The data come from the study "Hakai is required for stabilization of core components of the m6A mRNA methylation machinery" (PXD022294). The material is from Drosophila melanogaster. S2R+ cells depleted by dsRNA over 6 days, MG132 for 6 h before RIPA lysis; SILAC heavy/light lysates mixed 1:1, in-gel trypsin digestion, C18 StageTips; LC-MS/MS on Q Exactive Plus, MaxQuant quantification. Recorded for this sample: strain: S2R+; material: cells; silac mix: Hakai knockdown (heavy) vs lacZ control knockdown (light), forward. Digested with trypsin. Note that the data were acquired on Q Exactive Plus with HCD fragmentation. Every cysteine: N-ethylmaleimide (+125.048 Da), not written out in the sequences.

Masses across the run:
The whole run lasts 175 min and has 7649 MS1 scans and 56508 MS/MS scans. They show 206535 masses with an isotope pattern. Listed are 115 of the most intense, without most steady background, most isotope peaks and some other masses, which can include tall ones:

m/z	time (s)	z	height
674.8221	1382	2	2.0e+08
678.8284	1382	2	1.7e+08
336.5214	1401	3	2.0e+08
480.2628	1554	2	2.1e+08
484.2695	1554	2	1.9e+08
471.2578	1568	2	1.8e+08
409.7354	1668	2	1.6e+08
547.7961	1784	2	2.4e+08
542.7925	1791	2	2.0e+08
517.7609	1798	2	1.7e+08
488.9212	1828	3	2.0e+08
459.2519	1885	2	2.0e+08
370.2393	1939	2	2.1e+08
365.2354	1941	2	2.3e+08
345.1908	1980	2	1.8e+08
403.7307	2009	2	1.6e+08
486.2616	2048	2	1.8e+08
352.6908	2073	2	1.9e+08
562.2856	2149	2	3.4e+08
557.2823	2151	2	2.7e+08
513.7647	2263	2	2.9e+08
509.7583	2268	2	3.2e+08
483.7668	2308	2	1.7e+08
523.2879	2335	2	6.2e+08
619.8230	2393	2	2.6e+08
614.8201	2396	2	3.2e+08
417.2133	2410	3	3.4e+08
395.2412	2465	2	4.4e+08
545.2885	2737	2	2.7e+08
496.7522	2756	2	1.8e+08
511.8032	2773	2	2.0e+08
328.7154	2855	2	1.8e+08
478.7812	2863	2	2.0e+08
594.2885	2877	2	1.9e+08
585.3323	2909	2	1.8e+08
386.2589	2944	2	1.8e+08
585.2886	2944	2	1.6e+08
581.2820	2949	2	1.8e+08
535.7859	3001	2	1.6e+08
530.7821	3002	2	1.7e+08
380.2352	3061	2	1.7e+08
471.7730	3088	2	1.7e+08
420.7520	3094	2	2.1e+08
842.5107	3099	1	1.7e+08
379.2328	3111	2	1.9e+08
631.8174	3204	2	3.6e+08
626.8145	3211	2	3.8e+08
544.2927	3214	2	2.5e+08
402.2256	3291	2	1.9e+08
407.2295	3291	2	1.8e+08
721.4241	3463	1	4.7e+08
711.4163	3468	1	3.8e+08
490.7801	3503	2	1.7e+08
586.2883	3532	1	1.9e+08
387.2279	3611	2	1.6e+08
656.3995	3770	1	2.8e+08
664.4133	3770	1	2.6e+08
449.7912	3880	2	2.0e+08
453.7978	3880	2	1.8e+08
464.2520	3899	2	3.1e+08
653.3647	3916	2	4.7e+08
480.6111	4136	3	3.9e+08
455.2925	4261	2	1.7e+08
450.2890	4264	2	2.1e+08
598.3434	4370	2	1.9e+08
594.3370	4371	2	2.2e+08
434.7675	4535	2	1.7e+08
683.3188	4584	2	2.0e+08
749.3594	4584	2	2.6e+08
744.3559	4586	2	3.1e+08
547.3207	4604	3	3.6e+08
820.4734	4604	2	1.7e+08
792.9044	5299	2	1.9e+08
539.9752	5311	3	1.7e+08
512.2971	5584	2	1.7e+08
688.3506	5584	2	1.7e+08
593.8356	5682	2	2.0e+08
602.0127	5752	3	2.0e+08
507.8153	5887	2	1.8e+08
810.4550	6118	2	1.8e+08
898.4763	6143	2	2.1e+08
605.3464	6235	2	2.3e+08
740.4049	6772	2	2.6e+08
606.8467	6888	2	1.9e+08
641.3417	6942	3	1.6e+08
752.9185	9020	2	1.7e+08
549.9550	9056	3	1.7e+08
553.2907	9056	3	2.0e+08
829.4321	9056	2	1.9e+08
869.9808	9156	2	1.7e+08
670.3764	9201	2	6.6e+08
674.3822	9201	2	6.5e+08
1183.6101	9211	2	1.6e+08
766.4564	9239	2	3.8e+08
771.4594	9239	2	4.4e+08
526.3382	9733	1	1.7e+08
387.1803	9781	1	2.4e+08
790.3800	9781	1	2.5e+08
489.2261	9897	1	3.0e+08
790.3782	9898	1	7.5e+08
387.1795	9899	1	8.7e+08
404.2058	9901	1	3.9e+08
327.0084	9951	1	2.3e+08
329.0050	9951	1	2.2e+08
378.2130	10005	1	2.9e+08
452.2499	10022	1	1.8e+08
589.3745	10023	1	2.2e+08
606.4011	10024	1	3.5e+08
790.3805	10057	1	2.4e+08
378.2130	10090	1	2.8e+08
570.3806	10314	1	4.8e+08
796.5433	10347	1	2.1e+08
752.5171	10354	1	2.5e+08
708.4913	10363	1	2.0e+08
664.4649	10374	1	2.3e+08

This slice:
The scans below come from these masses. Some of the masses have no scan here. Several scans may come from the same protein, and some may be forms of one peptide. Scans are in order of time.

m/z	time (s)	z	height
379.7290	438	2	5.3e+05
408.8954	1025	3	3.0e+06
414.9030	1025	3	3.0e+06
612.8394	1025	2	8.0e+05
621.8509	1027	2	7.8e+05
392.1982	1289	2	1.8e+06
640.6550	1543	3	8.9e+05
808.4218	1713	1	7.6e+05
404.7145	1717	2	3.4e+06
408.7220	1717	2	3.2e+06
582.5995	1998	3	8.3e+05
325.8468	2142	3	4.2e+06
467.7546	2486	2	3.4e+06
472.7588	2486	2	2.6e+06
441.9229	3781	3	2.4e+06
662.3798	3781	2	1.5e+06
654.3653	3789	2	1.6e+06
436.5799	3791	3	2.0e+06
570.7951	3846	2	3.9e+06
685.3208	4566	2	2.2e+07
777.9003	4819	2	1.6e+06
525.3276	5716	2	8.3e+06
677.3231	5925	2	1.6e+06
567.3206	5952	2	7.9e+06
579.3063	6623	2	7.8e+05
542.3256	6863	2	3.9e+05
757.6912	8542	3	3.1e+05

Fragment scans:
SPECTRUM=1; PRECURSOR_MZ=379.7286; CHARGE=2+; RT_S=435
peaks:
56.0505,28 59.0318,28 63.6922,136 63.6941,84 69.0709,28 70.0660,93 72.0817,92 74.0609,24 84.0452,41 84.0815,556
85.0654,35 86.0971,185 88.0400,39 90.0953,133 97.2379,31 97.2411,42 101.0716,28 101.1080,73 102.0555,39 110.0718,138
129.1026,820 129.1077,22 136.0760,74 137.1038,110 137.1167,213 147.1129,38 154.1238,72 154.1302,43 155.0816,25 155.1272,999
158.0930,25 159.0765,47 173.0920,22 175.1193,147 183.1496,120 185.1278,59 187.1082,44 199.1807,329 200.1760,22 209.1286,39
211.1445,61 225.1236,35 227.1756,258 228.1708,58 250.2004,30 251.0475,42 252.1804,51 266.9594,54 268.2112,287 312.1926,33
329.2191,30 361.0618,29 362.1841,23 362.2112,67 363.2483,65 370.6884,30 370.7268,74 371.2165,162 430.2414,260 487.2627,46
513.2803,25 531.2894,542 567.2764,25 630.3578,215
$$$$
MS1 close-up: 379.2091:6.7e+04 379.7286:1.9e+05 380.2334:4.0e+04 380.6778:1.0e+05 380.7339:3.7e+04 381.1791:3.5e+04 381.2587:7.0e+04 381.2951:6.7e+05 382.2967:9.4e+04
Leading candidate: KVTPSAR
Confidence in the match: leaning
Not ruled out: n/a
From: Nucleosomal histone kinase 1 (ball, Q7KRY6), if the peptide is right
Assigned peaks:
70.0660	immonium P
72.0817	immonium V
74.0609	immonium T
84.0815	immonium K-NH3
101.1080	a1
158.0930	y1-NH3
175.1193	y1
200.1760	a2
211.1445	b2-NH3
228.1708	b2
312.1926	b3-NH3
329.2191	b3
370.7268	p-H2O 2+
371.2165	p-NH3 2+
430.2414	y4
513.2803	y5-H2O
531.2894	y5
630.3578	y6

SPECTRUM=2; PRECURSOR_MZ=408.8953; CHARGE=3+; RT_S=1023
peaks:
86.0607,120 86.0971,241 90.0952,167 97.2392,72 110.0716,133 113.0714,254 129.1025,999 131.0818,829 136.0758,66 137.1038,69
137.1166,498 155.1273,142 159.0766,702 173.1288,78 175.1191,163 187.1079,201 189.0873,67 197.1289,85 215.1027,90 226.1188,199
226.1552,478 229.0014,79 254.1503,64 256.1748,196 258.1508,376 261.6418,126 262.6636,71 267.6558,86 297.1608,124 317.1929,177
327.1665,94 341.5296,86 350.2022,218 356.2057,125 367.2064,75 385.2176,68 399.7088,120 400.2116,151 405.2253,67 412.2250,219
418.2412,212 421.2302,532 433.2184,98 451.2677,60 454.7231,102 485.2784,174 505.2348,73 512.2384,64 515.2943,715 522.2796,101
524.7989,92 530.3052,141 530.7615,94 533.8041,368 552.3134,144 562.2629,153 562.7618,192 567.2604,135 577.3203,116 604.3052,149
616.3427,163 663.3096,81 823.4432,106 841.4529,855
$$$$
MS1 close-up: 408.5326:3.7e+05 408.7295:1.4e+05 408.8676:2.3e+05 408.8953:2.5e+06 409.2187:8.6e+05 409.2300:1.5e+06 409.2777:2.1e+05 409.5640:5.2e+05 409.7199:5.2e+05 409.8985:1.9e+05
Leading candidate: ASPKPQTPTAAR
Confidence in the match: confident
Not ruled out: n/a
From: Nucleosomal histone kinase 1 (ball, Q7KRY6)
Assigned peaks:
131.0818	a2
159.0766	b2
175.1191	y1
226.1188	internal-PQ
226.1552	internal-PK
258.1508	y5 2+
317.1929	y3
327.1665	internal-PQT
356.2057	y10 3+
385.2176	y11 3+
412.2250	y8-H2O 2+
418.2412	y4
421.2302	y8 2+
451.2677	internal-PKPQ
485.2784	y9 2+
515.2943	y5
524.7989	y10-H2O 2+
533.8041	y10 2+
552.3134	internal-PKPQT
577.3203	y11 2+
616.3427	y6
823.4432	y8-H2O
841.4529	y8

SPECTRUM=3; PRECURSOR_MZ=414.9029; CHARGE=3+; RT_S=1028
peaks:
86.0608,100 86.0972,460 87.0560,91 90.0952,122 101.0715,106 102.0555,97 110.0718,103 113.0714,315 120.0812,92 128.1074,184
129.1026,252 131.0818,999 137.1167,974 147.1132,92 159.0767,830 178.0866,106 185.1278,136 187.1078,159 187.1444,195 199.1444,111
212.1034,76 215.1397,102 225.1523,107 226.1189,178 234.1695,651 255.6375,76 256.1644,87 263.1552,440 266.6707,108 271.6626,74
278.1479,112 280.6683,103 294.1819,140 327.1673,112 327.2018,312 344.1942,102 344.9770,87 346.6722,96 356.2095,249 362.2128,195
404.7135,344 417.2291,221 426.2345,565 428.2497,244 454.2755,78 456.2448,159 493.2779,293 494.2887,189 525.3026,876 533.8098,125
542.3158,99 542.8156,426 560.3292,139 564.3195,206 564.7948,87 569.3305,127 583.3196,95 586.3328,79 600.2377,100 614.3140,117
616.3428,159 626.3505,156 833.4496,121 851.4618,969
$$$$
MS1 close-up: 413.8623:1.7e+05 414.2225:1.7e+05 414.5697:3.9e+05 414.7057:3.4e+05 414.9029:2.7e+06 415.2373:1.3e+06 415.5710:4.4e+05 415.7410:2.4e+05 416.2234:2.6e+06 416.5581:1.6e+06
Against scan 2, this peptide measures about 18.02 Da heavier. Recurring here: that scan's b2. Shifted by that mass, divided by the ion's charge: that scan's y9 2+ to 494.2887, y10 2+ to 542.8156, y10 3+ to 362.2128, y11 2+ to 586.3328.
Leading candidate: ASPK(+8)PQTPTAAR(+10)
Confidence in the match: confident
Not ruled out: n/a
From: Nucleosomal histone kinase 1 (ball, Q7KRY6)
Assigned peaks:
101.0715	immonium Q
131.0818	a2
159.0767	b2
185.1278	y1
226.1189	internal-PQ
234.1695	internal-PK(+8)
256.1644	y2
263.1552	y5 2+
327.1673	internal-PQT
327.2018	y3
362.2128	y10 3+
417.2291	y8-H2O 2+
426.2345	y8 2+
428.2497	y4
494.2887	y9 2+
525.3026	y5
533.8098	y10-H2O 2+
542.8156	y10 2+
560.3292	internal-PK(+8)PQT
586.3328	y11 2+
626.3505	y6
833.4496	y8-H2O
851.4618	y8

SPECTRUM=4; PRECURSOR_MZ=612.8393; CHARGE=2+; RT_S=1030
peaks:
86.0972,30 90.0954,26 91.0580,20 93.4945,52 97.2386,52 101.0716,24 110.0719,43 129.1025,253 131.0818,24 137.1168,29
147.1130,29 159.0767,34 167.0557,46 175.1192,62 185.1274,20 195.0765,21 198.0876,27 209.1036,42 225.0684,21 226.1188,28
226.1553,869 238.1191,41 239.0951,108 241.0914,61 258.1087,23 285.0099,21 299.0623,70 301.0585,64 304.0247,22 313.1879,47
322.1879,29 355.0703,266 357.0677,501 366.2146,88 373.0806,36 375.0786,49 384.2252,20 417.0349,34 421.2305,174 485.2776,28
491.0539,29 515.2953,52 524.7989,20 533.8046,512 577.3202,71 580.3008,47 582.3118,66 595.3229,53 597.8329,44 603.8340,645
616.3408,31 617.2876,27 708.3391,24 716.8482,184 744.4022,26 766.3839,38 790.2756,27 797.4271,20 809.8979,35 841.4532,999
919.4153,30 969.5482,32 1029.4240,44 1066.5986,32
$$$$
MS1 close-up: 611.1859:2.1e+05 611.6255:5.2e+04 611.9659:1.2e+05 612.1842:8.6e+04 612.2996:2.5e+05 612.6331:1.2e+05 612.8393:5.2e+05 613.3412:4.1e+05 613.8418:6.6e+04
The same neutral mass as scan 2, at another charge and at about the same time. Shared peaks include scan 2's y1, y5, y6, y8, y8 2+, y9 2+, y10 2+ and y11 2+.
Leading candidate: ASPKPQTPTAAR
Confidence in the match: confident
Not ruled out: n/a
From: Nucleosomal histone kinase 1 (ball, Q7KRY6)
Assigned peaks:
101.0716	immonium Q
131.0818	a2
159.0767	b2
175.1192	y1
226.1188	internal-PQ
226.1553	internal-PK
238.1191	b3-H2O
313.1879	internal-SPK
366.2146	b4-H2O
384.2252	b4
421.2305	y8 2+
485.2776	y9 2+
515.2953	y5
524.7989	y10-H2O 2+
533.8046	y10 2+
577.3202	y11 2+
603.8340	p-H2O 2+
616.3408	y6
744.4022	y7
841.4532	y8
969.5482	y9
1066.5986	y10

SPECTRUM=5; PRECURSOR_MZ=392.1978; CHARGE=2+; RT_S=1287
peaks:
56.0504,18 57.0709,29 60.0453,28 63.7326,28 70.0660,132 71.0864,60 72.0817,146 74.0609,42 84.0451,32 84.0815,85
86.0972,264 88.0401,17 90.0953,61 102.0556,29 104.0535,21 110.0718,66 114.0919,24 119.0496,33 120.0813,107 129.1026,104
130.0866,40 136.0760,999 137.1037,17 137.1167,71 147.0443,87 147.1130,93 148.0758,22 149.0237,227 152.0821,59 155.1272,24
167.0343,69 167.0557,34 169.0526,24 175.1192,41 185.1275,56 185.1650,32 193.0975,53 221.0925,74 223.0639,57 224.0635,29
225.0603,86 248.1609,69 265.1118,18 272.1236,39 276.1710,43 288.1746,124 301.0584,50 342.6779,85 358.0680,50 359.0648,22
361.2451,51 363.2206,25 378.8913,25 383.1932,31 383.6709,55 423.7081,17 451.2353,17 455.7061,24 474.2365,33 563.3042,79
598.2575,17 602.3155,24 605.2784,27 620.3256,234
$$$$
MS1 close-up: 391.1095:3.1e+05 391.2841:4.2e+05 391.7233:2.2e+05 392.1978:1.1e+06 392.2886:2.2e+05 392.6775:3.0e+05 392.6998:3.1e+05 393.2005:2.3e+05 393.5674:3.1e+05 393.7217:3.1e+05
Leading candidate: YGSDLTK
Confidence in the match: confident
Not ruled out: n/a
From: Nucleosomal histone kinase 1 (ball, Q7KRY6)
Assigned peaks:
60.0453	immonium S
74.0609	immonium T
84.0815	immonium K-NH3
86.0972	immonium L/I
88.0401	immonium D
129.1026	y1-H2O
130.0866	y1-NH3
136.0760	immonium Y
147.1130	y1
193.0975	a2
221.0925	b2
248.1609	y2
361.2451	y3
383.1932	p-H2O 2+
563.3042	y5
602.3155	y6-H2O
620.3256	y6

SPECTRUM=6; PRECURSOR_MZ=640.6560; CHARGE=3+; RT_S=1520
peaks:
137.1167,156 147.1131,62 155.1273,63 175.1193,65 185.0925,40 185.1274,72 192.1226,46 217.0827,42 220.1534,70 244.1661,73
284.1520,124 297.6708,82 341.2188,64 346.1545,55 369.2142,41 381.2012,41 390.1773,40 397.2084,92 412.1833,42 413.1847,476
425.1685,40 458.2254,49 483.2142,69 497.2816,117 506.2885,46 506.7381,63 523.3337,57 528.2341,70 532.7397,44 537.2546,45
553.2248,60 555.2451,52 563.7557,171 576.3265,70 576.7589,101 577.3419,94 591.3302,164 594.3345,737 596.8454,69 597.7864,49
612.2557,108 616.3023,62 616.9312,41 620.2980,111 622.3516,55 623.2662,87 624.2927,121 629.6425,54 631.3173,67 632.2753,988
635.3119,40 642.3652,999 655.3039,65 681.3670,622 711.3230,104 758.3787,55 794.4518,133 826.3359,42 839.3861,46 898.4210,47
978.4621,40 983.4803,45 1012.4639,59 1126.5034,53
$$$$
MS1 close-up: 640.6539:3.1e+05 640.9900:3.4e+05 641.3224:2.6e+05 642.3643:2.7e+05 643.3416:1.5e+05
Leading candidate: M(ox)K(+8)PQTSSNNNLSPPGTSK(+8)
Confidence in the match: confident
Not ruled out: n/a
From: Nucleosomal histone kinase 1 (ball, Q7KRY6)
Assigned peaks:
137.1167	y1-H2O
155.1273	y1
220.1534	b2-CH4SO
284.1520	b2
297.6708	y6 2+
381.2012	b3
497.2816	y5
506.7381	b9 2+
555.2451	b10-NH3 2+
563.7557	b10 2+
576.3265	y6-H2O
594.3345	y6
620.2980	b11 2+
655.3039	b12-NH3 2+
681.3670	y7
794.4518	y8
898.4210	b8
1012.4639	b9
1126.5034	b10

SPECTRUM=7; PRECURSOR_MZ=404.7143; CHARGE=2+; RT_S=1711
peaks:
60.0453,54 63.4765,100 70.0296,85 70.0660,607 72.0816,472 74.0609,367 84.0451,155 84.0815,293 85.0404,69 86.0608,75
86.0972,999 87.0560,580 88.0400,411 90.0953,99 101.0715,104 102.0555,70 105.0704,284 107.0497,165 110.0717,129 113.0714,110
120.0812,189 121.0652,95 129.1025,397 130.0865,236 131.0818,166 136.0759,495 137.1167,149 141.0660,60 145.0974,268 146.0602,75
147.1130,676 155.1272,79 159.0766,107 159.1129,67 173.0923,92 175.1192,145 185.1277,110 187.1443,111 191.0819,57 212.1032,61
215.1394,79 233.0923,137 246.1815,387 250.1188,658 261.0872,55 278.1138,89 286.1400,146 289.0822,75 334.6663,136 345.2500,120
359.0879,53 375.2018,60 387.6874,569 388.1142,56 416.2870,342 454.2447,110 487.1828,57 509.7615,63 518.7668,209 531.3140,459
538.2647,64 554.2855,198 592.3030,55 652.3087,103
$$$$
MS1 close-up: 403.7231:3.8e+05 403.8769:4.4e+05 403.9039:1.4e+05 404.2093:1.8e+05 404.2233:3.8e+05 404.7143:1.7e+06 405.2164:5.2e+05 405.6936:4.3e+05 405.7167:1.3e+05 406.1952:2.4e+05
Leading candidate: NYDAVVK
Confidence in the match: confident
Not ruled out: n/a
From: Nucleosomal histone kinase 1 (ball, Q7KRY6)
Assigned peaks:
72.0816	immonium V
84.0815	immonium K-NH3
87.0560	a1
88.0400	immonium D
129.1025	y1-H2O
130.0865	y1-NH3
136.0759	immonium Y
147.1130	y1
246.1815	y2
250.1188	a2
261.0872	b2-NH3
278.1138	b2
286.1400	internal-DAV
345.2500	y3
416.2870	y4
531.3140	y5

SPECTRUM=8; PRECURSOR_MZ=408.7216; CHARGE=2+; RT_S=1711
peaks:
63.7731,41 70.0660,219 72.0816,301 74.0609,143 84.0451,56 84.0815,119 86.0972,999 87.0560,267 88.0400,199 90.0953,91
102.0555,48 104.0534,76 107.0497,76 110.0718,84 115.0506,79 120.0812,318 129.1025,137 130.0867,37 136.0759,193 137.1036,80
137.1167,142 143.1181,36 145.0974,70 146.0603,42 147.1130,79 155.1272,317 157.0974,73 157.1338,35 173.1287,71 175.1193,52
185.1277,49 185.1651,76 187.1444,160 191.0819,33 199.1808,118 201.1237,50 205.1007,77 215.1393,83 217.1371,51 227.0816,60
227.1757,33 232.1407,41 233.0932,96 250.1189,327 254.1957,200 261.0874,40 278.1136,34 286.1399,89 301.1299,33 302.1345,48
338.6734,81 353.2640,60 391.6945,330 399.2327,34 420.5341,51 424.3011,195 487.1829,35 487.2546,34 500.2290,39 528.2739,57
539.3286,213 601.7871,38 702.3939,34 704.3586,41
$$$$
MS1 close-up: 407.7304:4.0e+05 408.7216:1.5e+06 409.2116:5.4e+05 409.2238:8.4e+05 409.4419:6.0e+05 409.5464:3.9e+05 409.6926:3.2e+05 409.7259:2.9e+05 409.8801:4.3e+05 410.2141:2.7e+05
Compared with scan 7, the neutral mass is about 8.01 Da heavier. Recurring here: that scan's b2. Moved by the same mass: scan 7's y1 to 155.1272, y2 to 254.1957, y3 to 353.2640, y4 to 424.3011, y5 to 539.3286.
Leading candidate: NYDAVVK(+8)
Confidence in the match: confident
Not ruled out: n/a
From: Nucleosomal histone kinase 1 (ball, Q7KRY6)
Assigned peaks:
72.0816	immonium V
87.0560	a1
88.0400	immonium D
136.0759	immonium Y
137.1167	y1-H2O
155.1272	y1
250.1189	a2
254.1957	y2
261.0874	b2-NH3
278.1136	b2
286.1399	internal-DAV
353.2640	y3
424.3011	y4
539.3286	y5
702.3939	y6

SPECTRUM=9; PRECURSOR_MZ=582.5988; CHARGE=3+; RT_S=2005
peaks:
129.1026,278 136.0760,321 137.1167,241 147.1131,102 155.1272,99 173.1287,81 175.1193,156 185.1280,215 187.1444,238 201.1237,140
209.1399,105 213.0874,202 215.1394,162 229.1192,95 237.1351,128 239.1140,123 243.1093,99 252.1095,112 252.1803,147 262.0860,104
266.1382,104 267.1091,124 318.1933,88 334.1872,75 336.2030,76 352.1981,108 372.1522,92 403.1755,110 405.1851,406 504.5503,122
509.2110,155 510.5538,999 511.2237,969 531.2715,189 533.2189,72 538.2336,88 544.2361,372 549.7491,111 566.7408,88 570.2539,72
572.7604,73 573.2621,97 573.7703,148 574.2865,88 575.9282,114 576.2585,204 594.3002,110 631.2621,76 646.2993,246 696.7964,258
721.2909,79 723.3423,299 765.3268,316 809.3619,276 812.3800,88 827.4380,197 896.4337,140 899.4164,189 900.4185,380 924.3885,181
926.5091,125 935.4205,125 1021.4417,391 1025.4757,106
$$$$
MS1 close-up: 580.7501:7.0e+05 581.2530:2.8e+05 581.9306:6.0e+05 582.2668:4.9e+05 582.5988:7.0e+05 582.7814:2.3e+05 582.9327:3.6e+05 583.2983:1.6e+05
Leading candidate: LTHNQEPDYDKCR at M+2
Confidence in the match: confident
Not ruled out: n/a
From: Nucleosomal histone kinase 1 (ball, Q7KRY6)
Assigned peaks:
136.0760	immonium Y
175.1193	y1
187.1444	a2
213.0874	internal-PD
215.1394	b2
239.1140	internal-TH
243.1093	internal-NQ
252.1095	internal-HN
266.1382	y3 2+
334.1872	b3-H2O
352.1981	b3
372.1522	internal-NQE
403.1755	y2
405.1851	y5 2+
509.2110	internal-HNQE
510.5538	y11 3+
511.2237	y7 2+
531.2715	y3
544.2361	y12 3+
549.7491	b9 2+
566.7408	y8-H2O 2+
575.9282	p-H2O 3+
576.2585	p-NH3 3+
594.3002	b5
631.2621	y9-NH3 2+
646.2993	y4
696.7964	y10 2+
723.3423	b6
765.3268	y11 2+
809.3619	y5
924.3885	y6
935.4205	b8
1021.4417	y7

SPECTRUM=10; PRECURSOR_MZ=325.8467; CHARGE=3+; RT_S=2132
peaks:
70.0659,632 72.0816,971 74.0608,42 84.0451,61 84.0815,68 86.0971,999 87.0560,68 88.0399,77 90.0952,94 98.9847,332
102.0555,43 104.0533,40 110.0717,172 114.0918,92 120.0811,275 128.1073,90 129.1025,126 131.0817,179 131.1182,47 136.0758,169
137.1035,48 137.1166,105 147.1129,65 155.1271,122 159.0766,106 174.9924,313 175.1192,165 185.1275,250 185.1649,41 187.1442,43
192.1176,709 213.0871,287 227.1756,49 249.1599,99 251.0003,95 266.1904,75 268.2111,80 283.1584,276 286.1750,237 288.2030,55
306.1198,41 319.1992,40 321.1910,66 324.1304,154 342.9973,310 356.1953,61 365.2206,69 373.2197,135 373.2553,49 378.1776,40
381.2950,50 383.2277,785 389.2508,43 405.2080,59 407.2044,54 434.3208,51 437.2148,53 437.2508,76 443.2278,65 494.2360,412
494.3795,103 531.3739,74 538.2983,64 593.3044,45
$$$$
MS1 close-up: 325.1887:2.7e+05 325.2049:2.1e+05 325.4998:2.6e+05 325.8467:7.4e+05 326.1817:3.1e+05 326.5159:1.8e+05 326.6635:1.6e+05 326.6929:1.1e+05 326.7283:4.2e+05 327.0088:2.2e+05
Leading candidate: DAHLGVPTR(+10)
Confidence in the match: confident
Not ruled out: n/a
From: Nucleosomal histone kinase 1 (ball, Q7KRY6)
Assigned peaks:
70.0659	immonium P
72.0816	immonium V
74.0608	immonium T
86.0971	immonium L/I
88.0399	a1
110.0717	immonium H
159.0766	a2
185.1275	y1
192.1176	y3 2+
286.1750	y2
306.1198	b3-H2O
324.1304	b3
365.2206	y3-H2O
383.2277	y3
437.2148	b4
494.2360	b5
593.3044	b6

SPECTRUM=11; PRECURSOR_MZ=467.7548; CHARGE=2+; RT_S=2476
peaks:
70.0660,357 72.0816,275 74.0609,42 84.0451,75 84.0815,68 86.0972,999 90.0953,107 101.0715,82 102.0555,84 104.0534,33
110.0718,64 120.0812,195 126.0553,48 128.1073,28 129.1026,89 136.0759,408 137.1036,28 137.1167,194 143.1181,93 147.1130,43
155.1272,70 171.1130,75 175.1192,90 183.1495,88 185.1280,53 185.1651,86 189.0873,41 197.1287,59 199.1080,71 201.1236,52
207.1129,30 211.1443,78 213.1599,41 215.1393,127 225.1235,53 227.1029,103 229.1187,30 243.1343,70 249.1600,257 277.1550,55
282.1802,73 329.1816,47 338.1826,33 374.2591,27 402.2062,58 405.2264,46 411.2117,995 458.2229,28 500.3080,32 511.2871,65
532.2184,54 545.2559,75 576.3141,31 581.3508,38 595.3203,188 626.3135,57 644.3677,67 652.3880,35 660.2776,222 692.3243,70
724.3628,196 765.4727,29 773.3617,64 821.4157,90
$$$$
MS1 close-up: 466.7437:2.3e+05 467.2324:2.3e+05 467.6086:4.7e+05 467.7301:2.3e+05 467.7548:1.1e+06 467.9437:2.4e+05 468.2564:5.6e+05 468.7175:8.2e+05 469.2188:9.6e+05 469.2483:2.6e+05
Leading candidate: LPEGTVYR
Confidence in the match: confident
Not ruled out: n/a
From: Nucleosomal histone kinase 1 (ball, Q7KRY6)
Assigned peaks:
70.0660	immonium P
72.0816	immonium V
74.0609	immonium T
84.0451	immonium E-H2O
86.0972	immonium L/I
102.0555	immonium E
136.0759	immonium Y
175.1192	y1
183.1495	a2
199.1080	internal-PE-CO
201.1236	internal-TV
211.1443	b2
227.1029	internal-PE
338.1826	y2
402.2062	y7-H2O 2+
411.2117	y7 2+
595.3203	y5
724.3628	y6
821.4157	y7

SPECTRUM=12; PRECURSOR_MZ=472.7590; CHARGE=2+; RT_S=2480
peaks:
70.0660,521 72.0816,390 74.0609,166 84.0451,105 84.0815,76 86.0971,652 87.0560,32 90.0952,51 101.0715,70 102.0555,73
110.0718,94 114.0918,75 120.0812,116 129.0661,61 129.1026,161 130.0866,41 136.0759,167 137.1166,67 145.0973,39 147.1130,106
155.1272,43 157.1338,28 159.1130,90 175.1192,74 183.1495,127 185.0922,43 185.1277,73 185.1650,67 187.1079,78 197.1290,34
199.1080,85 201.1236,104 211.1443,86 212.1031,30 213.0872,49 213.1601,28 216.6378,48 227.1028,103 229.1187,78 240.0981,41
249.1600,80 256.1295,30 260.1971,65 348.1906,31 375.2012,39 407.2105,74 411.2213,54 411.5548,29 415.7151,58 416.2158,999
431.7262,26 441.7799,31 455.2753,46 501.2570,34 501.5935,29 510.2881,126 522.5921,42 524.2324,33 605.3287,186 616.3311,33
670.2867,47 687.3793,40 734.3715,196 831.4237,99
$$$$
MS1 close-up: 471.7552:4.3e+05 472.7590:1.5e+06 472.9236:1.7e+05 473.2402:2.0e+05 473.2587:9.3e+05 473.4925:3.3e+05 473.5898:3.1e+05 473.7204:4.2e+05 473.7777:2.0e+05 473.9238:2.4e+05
Against scan 11, this peptide measures about 10.01 Da heavier. Recurring here: scan 11's b2. Moved by the same mass: scan 11's y1 to 185.1277, y2 to 348.1906, y5 to 605.3287, y6 to 734.3715, y7 to 831.4237.
Leading candidate: LPEGTVYR(+10)
Confidence in the match: confident
Not ruled out: n/a
From: Nucleosomal histone kinase 1 (ball, Q7KRY6)
Assigned peaks:
70.0660	immonium P
72.0816	immonium V
74.0609	immonium T
84.0451	immonium E-H2O
86.0971	immonium L/I
102.0555	immonium E
136.0759	immonium Y
183.1495	a2
185.1277	y1
199.1080	internal-PE-CO
201.1236	internal-TV
211.1443	b2
227.1028	internal-PE
348.1906	y2
407.2105	y7-H2O 2+
416.2158	y7 2+
605.3287	y5
734.3715	y6
831.4237	y7

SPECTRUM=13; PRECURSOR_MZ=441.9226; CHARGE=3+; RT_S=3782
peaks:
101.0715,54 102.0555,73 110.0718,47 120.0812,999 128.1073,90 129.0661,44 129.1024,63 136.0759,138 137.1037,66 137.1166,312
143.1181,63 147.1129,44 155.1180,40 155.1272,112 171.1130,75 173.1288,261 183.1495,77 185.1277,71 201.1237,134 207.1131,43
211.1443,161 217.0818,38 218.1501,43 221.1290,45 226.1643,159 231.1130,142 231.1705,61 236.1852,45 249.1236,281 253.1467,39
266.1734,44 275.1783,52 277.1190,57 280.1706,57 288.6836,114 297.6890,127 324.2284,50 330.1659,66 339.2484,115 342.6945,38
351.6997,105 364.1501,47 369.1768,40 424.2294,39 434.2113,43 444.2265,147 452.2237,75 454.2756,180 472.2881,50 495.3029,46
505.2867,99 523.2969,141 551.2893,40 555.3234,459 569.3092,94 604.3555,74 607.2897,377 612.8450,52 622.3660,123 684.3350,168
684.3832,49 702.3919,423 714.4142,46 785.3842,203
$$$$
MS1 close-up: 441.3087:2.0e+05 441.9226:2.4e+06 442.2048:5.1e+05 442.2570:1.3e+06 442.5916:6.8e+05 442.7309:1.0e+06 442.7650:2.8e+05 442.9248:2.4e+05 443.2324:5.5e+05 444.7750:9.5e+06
Leading candidate: VK(+8)EGTVFTDLAK(+8)
Confidence in the match: confident
Not ruled out: n/a
From: Nucleosomal histone kinase 1 (ball, Q7KRY6)
Assigned peaks:
102.0555	immonium E
120.0812	immonium F
137.1166	y1-H2O
155.1272	y1
173.1288	internal-TV-CO
185.1277	internal-LA
201.1237	internal-TV
217.0818	internal-TD
221.1290	internal-FT-CO
226.1643	y2
231.1130	internal-FT-H2O
236.1852	b2
249.1236	internal-FT
253.1467	b5-H2O 2+
330.1659	internal-TDL
339.2484	y3
342.6945	y6-H2O 2+
351.6997	y6 2+
364.1501	internal-FTD
424.2294	internal-K(+8)EGT
454.2756	y4
495.3029	a5
505.2867	b5-H2O
523.2969	b5
555.3234	y5
604.3555	b6-H2O
612.8450	y11 2+
622.3660	b6
684.3832	y6-H2O
702.3919	y6

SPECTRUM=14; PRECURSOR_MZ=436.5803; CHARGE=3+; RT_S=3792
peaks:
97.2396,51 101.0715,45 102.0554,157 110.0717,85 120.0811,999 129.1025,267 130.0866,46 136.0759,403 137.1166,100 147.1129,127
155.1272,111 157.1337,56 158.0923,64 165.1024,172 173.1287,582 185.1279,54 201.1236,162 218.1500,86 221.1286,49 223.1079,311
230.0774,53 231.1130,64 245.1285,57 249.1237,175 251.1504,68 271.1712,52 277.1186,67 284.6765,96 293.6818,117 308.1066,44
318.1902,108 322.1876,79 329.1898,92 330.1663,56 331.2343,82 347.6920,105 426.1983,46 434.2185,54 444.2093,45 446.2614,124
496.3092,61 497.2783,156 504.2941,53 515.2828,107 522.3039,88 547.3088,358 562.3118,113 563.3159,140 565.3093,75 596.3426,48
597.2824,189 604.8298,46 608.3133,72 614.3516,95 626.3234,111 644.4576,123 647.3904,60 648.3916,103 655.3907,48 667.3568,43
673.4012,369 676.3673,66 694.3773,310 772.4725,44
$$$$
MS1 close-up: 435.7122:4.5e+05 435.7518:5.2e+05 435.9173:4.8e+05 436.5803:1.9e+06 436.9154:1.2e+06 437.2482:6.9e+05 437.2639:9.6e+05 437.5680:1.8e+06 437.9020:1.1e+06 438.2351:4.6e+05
Leading candidate: VKEGTVFTDLAK
Confidence in the match: confident
Not ruled out: n/a
From: Nucleosomal histone kinase 1 (ball, Q7KRY6)
Assigned peaks:
102.0554	immonium E
120.0811	immonium F
129.1025	y1-H2O
130.0866	y1-NH3
147.1129	y1
201.1236	y2-NH3
218.1500	y2
330.1663	internal-TDL
331.2343	y3
347.6920	y6 2+
446.2614	y4
515.2828	b5
547.3088	y5
596.3426	b6-H2O
604.8298	y11 2+
614.3516	b6
676.3673	y6-H2O
694.3773	y6

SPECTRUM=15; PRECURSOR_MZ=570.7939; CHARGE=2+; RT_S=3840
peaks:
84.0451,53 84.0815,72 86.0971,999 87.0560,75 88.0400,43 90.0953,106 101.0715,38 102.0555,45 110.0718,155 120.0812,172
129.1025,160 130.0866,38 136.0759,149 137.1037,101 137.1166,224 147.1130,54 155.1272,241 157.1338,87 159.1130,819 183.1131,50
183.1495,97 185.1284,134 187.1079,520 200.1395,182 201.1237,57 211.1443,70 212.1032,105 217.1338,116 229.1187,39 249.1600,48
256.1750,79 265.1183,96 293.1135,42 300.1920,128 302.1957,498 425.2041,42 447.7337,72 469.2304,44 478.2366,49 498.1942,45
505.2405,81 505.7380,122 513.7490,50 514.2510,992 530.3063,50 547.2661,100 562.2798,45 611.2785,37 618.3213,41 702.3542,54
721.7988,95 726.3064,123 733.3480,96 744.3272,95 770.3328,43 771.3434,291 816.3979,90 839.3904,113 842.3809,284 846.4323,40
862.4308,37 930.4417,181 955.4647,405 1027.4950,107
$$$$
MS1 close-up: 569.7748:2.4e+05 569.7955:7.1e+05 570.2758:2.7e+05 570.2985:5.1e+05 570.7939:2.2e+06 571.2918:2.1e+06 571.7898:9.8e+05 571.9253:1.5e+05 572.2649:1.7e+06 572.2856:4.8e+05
Leading candidate: IPNNGDLDFK(+8)
Confidence in the match: confident
Not ruled out: n/a
From: Nucleosomal histone kinase 1 (ball, Q7KRY6)
Assigned peaks:
86.0971	immonium L/I
87.0560	immonium N
88.0400	immonium D
120.0812	immonium F
137.1166	y1-H2O
155.1272	y1
183.1495	a2
201.1237	internal-DL-CO
211.1443	b2
212.1032	internal-PN
229.1187	internal-DL
302.1957	y2
478.2366	b5-H2O
498.1942	internal-PNNGD
505.2405	y9-H2O 2+
505.7380	y9-NH3 2+
514.2510	y9 2+
530.3063	y4
562.2798	p-NH3 2+
611.2785	b6
702.3542	y6
816.3979	y7
839.3904	b8
930.4417	y8
1027.4950	y9

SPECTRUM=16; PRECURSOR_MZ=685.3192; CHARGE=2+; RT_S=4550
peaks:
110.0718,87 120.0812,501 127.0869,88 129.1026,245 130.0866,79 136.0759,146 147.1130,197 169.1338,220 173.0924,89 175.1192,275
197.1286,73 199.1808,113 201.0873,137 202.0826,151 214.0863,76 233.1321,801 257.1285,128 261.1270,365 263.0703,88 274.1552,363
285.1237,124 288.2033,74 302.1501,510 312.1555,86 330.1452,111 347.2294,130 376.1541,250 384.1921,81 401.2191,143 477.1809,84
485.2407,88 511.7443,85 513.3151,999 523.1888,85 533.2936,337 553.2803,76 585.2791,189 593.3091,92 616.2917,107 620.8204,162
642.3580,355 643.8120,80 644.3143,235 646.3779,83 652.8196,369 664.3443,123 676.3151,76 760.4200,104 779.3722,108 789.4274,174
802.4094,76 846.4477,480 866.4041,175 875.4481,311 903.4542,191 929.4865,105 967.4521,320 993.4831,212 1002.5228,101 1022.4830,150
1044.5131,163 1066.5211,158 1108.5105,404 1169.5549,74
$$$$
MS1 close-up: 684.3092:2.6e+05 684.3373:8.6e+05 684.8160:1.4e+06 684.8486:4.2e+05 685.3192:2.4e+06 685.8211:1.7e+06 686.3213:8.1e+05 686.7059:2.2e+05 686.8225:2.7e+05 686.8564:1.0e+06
Leading candidate: EAFM(ox)DNIGESLK
Confidence in the match: confident
Not ruled out: n/a
From: Nucleosomal histone kinase 1 (ball, Q7KRY6)
Assigned peaks:
120.0812	immonium F
129.1026	y1-H2O
130.0866	y1-NH3
147.1130	y1
173.0924	a2
201.0873	b2
330.1452	b3-H2O
347.2294	y3
477.1809	b4-H2O
511.7443	y9 2+
533.2936	y5
553.2803	y10-CH4SO 2+
585.2791	y10 2+
646.3779	y6
676.3151	p-H2O 2+
760.4200	y7
875.4481	y8
1022.4830	y9
1169.5549	y10

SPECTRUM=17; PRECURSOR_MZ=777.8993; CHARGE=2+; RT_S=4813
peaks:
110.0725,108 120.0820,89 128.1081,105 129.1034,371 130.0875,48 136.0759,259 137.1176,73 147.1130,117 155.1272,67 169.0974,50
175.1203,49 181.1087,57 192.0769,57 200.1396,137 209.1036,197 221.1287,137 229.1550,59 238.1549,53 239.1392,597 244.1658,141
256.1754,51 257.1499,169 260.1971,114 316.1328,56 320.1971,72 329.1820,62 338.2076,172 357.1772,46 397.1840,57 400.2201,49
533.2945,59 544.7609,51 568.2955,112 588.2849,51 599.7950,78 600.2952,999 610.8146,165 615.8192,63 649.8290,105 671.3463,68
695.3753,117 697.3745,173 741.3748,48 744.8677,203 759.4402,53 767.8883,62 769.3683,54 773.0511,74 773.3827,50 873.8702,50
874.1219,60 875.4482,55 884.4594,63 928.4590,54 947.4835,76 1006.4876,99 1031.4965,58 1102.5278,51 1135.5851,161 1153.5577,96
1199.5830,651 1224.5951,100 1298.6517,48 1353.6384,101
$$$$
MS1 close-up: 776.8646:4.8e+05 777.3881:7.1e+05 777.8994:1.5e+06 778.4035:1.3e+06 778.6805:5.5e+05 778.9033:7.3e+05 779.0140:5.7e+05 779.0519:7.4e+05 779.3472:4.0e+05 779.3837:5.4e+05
Leading candidate: AKEAFMDNIGESLK at M+2
Confidence in the match: fairly confident
Not ruled out: n/a
From: Nucleosomal histone kinase 1 (ball, Q7KRY6)
Assigned peaks:
120.0820	immonium F
129.1034	y1-H2O
130.0875	y1-NH3
147.1130	y1
200.1396	b2
260.1971	y2
329.1820	b3
397.1840	b7 2+
400.2201	b4
533.2945	y5
741.3748	y13 2+
767.8883	p-H2O 2+
875.4482	y8
1006.4876	y9
1153.5577	y10
1224.5951	y11
1353.6384	y12

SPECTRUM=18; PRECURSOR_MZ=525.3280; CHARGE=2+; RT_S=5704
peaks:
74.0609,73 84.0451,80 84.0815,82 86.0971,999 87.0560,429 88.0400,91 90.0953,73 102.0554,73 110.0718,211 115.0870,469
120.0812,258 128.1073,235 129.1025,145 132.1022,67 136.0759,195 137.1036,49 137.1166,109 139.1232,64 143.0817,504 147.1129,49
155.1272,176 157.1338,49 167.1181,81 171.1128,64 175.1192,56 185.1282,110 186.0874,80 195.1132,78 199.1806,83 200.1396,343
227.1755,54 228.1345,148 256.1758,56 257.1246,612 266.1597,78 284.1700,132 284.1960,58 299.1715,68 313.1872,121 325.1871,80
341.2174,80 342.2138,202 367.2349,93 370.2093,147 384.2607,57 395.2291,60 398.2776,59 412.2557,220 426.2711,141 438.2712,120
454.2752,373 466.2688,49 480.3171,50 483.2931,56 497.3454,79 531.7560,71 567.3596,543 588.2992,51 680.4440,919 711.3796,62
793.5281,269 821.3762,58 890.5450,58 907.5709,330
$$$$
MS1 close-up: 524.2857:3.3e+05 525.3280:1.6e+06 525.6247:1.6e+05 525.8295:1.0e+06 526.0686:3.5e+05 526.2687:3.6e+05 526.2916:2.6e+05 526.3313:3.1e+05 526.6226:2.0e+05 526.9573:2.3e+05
Leading candidate: AANILLGLEK(+8)
Confidence in the match: confident
Not ruled out: n/a
From: Nucleosomal histone kinase 1 (ball, Q7KRY6)
Assigned peaks:
84.0451	immonium E-H2O
86.0971	immonium L/I
87.0560	immonium N
102.0554	immonium E
115.0870	a2
137.1166	y1-H2O
143.0817	b2
155.1272	y1
171.1128	internal-LG
186.0874	internal-AN
199.1806	internal-IL-CO
200.1396	internal-NI-CO
227.1755	internal-IL
228.1345	internal-NI
257.1246	b3
266.1597	y2-H2O
284.1700	y2
284.1960	internal-LLG
299.1715	internal-ANI
341.2174	internal-NIL
342.2138	a4
370.2093	b4
412.2557	internal-ANIL
454.2752	y4
466.2688	b5-NH3
483.2931	b5
567.3596	y5
680.4440	y6
793.5281	y7
890.5450	y8-NH3
907.5709	y8

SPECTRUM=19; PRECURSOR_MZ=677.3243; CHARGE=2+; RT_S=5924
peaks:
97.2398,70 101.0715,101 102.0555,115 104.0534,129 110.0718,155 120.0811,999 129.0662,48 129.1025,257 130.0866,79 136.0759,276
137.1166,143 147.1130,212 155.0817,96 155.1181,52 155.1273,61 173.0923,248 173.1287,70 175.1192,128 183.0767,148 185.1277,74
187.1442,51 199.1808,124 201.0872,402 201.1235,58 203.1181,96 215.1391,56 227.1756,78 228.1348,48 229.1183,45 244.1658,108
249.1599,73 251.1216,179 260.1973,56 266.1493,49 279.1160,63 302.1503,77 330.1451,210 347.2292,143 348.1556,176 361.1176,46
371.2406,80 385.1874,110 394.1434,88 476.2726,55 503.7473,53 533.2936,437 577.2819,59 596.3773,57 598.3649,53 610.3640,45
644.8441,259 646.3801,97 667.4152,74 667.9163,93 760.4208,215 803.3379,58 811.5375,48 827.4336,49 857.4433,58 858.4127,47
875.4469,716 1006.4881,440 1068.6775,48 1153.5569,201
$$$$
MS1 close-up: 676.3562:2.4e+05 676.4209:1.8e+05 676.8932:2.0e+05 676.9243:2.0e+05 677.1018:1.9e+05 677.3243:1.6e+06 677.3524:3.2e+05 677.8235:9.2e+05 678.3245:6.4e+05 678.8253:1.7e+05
Relative to scan 16, the neutral mass is about 15.99 Da lighter. The peaks in common include scan 16's b2, y1, y3, y5, y6, y7 and y8. Shifted by that mass, divided by the ion's charge: scan 16's y9 to 1006.4881, y9 2+ to 503.7473, y10 to 1153.5569, y10 2+ to 577.2819.
Leading candidate: EAFMDNIGESLK
Confidence in the match: confident
Not ruled out: n/a
From: Nucleosomal histone kinase 1 (ball, Q7KRY6)
Assigned peaks:
102.0555	a1
104.0534	immonium M
120.0811	immonium F
129.1025	y1-H2O
130.0866	y1-NH3
147.1130	y1
173.0923	a2
173.1287	internal-SL-CO
183.0767	b2-H2O
201.0872	b2
201.1235	internal-SL
228.1348	internal-NI
251.1216	internal-FM-CO
260.1973	y2
279.1160	internal-FM
330.1451	b3-H2O
347.2292	y3
348.1556	b3
361.1176	internal-MDN
394.1434	internal-FMD
476.2726	y4
503.7473	y9 2+
533.2936	y5
577.2819	y10 2+
646.3801	y6
760.4208	y7
803.3379	b7-H2O
857.4433	y8-H2O
875.4469	y8
1006.4881	y9
1153.5569	y10

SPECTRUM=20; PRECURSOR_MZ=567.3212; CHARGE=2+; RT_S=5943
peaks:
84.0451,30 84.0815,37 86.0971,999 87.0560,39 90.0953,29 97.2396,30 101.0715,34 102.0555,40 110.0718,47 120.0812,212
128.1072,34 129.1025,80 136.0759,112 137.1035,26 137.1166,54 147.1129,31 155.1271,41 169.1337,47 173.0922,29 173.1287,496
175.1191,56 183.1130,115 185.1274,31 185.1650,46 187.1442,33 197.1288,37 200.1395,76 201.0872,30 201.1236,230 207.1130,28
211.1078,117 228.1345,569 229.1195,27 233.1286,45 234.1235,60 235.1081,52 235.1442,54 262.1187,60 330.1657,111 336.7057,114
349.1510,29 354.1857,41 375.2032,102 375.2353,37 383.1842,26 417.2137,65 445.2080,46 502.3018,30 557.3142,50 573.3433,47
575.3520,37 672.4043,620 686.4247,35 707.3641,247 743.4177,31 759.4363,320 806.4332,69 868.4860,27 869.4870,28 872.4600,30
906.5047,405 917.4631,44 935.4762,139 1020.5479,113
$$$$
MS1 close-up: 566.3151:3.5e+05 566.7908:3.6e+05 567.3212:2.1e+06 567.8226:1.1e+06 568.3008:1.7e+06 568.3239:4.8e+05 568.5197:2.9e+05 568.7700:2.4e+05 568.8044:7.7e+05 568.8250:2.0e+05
Leading candidate: INFSPSISLR
Confidence in the match: confident
Not ruled out: n/a
From: Nucleosomal histone kinase 1 (ball, Q7KRY6)
Assigned peaks:
86.0971	immonium L/I
87.0560	immonium N
120.0812	immonium F
173.1287	internal-SI-CO
175.1191	y1
183.1130	internal-SI-H2O
200.1395	a2
201.1236	internal-SI
207.1130	internal-FS-CO
211.1078	b2-NH3
228.1345	b2
234.1235	internal-NF-CO
235.1081	internal-FS
262.1187	internal-NF
336.7057	y6 2+
349.1510	internal-NFS
375.2032	b3
375.2353	y3
445.2080	b4-NH3
575.3520	y5
672.4043	y6
759.4363	y7
906.5047	y8
1020.5479	y9

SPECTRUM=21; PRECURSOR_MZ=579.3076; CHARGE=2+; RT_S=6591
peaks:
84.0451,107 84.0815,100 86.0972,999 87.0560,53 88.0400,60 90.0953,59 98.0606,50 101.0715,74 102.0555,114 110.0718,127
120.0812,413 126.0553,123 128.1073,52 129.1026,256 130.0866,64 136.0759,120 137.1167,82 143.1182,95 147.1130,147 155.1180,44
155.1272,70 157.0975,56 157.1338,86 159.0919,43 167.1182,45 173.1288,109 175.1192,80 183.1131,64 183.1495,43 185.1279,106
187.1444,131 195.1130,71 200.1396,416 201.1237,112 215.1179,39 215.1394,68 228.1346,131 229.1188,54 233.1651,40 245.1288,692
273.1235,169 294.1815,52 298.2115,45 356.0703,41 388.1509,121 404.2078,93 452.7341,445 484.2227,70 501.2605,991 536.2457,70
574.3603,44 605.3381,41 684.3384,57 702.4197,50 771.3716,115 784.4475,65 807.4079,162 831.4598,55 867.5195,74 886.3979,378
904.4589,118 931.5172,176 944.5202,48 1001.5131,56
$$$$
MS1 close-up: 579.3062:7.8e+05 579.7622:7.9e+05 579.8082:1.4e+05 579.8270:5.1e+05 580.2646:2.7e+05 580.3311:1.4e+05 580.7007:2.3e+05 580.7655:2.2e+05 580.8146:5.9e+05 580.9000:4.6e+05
Leading candidate: GVPPPIGDFMK
Confidence in the match: fairly confident
Not ruled out: n/a
From: Nucleosomal histone kinase 1 (ball, Q7KRY6)
Assigned peaks:
84.0815	immonium K-NH3
86.0972	immonium L/I
88.0400	immonium D
120.0812	immonium F
129.1026	a2
130.0866	y1-NH3
147.1130	y1
157.0975	b2
167.1182	internal-PP-CO
195.1130	internal-PP
294.1815	internal-VPP
404.2078	y7 2+
452.7341	y8 2+
501.2605	y9 2+
807.4079	y7
904.4589	y8
1001.5131	y9

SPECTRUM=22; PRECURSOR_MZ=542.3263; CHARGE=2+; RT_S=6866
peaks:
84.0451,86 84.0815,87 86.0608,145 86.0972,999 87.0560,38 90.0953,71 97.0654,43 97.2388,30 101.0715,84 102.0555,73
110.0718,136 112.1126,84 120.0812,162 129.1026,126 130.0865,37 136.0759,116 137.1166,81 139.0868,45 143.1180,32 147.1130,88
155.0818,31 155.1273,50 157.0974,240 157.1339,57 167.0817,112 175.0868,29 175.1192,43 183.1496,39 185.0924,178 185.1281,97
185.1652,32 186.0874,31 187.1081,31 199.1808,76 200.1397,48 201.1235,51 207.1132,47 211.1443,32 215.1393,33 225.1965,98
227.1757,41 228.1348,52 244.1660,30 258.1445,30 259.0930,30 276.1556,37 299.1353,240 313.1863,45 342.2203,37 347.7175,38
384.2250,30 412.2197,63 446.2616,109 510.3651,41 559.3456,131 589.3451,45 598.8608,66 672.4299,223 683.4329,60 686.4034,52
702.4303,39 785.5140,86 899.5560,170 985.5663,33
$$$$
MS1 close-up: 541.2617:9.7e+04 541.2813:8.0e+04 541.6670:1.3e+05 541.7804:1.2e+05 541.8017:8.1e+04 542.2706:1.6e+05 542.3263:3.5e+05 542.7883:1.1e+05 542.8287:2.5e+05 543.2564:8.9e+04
Leading candidate: (ac)-AANILLGLEK
Confidence in the match: fairly confident
Not ruled out: n/a
From: Nucleosomal histone kinase 1 (ball, Q7KRY6)
Assigned peaks:
84.0451	immonium E-H2O
84.0815	immonium K-NH3
86.0608	a1
86.0972	immonium L/I
87.0560	immonium N
102.0555	immonium E
129.1026	y1-H2O
130.0865	y1-NH3
147.1130	y1
157.0974	a2
167.0817	b2-H2O
185.0924	b2
186.0874	internal-AN
199.1808	internal-IL-CO
200.1397	internal-NI-CO
227.1757	internal-IL
228.1348	internal-NI
258.1445	y2-H2O
276.1556	y2
299.1353	b3
384.2250	a4
412.2197	b4
446.2616	y4
559.3456	y5
672.4299	y6
785.5140	y7
899.5560	y8

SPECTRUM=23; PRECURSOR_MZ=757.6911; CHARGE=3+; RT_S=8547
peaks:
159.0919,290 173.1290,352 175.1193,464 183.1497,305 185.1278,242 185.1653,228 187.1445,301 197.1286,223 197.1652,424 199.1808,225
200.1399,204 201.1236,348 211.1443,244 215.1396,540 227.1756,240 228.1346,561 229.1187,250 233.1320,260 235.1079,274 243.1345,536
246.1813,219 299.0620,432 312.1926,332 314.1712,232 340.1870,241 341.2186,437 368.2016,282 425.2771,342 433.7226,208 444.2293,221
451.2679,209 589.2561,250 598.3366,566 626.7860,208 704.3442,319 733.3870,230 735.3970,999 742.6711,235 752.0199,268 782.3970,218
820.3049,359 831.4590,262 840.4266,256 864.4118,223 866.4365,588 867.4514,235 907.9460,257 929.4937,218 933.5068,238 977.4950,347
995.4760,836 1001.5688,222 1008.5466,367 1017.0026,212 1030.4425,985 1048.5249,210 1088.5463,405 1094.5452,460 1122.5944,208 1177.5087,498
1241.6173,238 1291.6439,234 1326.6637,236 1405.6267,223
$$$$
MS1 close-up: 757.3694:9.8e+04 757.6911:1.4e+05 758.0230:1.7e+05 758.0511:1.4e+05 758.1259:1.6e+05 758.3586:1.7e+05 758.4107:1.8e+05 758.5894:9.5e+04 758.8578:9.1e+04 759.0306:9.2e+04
Leading candidate: CEPHGNGPLFVEMHFYLR
Confidence in the match: confident
Not ruled out: n/a
From: Nucleosomal histone kinase 1 (ball, Q7KRY6)
Assigned peaks:
175.1193	y1
368.2016	y5 2+
433.7226	y6 2+
451.2679	y3
589.2561	b10 2+
598.3366	y4
735.3970	y5
752.0199	p-NH3 3+
820.3049	b7
840.4266	y14 2+
866.4365	y6
995.4760	y7
1030.4425	b9
1094.5452	y8
1177.5087	b10
1241.6173	y9
1405.6267	b12

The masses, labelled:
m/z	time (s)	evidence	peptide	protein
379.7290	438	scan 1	KVTPSAR (uncertain)	ball, if the peptide is right
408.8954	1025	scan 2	ASPKPQTPTAAR	ball
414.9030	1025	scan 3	ASPK(+8)PQTPTAAR(+10)	ball
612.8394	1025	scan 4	ASPKPQTPTAAR	ball
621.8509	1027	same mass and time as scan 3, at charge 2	ASPK(+8)PQTPTAAR(+10)	ball
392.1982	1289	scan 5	YGSDLTK	ball
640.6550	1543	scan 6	M(ox)K(+8)PQTSSNNNLSPPGTSK(+8)	ball
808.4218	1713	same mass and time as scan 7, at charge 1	NYDAVVK	ball
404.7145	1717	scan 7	NYDAVVK	ball
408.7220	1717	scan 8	NYDAVVK(+8)	ball
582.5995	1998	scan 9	LTHNQEPDYDKCR at M+2	ball
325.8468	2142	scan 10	DAHLGVPTR(+10)	ball
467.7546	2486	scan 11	LPEGTVYR	ball
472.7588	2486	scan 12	LPEGTVYR(+10)	ball
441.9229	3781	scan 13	VK(+8)EGTVFTDLAK(+8)	ball
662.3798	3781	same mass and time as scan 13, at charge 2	VK(+8)EGTVFTDLAK(+8)	ball
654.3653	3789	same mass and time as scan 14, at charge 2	VKEGTVFTDLAK	ball
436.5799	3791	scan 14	VKEGTVFTDLAK	ball
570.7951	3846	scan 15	IPNNGDLDFK(+8)	ball
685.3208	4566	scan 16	EAFM(ox)DNIGESLK	ball
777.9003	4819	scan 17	AKEAFMDNIGESLK at M+2	ball
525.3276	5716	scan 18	AANILLGLEK(+8)	ball
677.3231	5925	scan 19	EAFMDNIGESLK	ball
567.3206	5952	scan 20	INFSPSISLR	ball
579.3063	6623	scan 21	GVPPPIGDFMK	ball
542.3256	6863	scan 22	(ac)-AANILLGLEK	ball
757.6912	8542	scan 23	CEPHGNGPLFVEMHFYLR	ball

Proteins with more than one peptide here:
- Scans 2, 3, 4, 5, 6, 7, 8, 9, 10, 11, 12, 13, 14, 15, 16, 17, 18, 19, 20, 21, 22 and 23: 15 peptides of Nucleosomal histone kinase 1 (ball, Q7KRY6). These scans cover residues 33-44, 71-95, 140-146, 155-162, 186-195, 235-243, 279-292, 298-308, 313-325, 337-364, 461-472 and 480-489 of its 599 residues. Scan 1 may belong here too.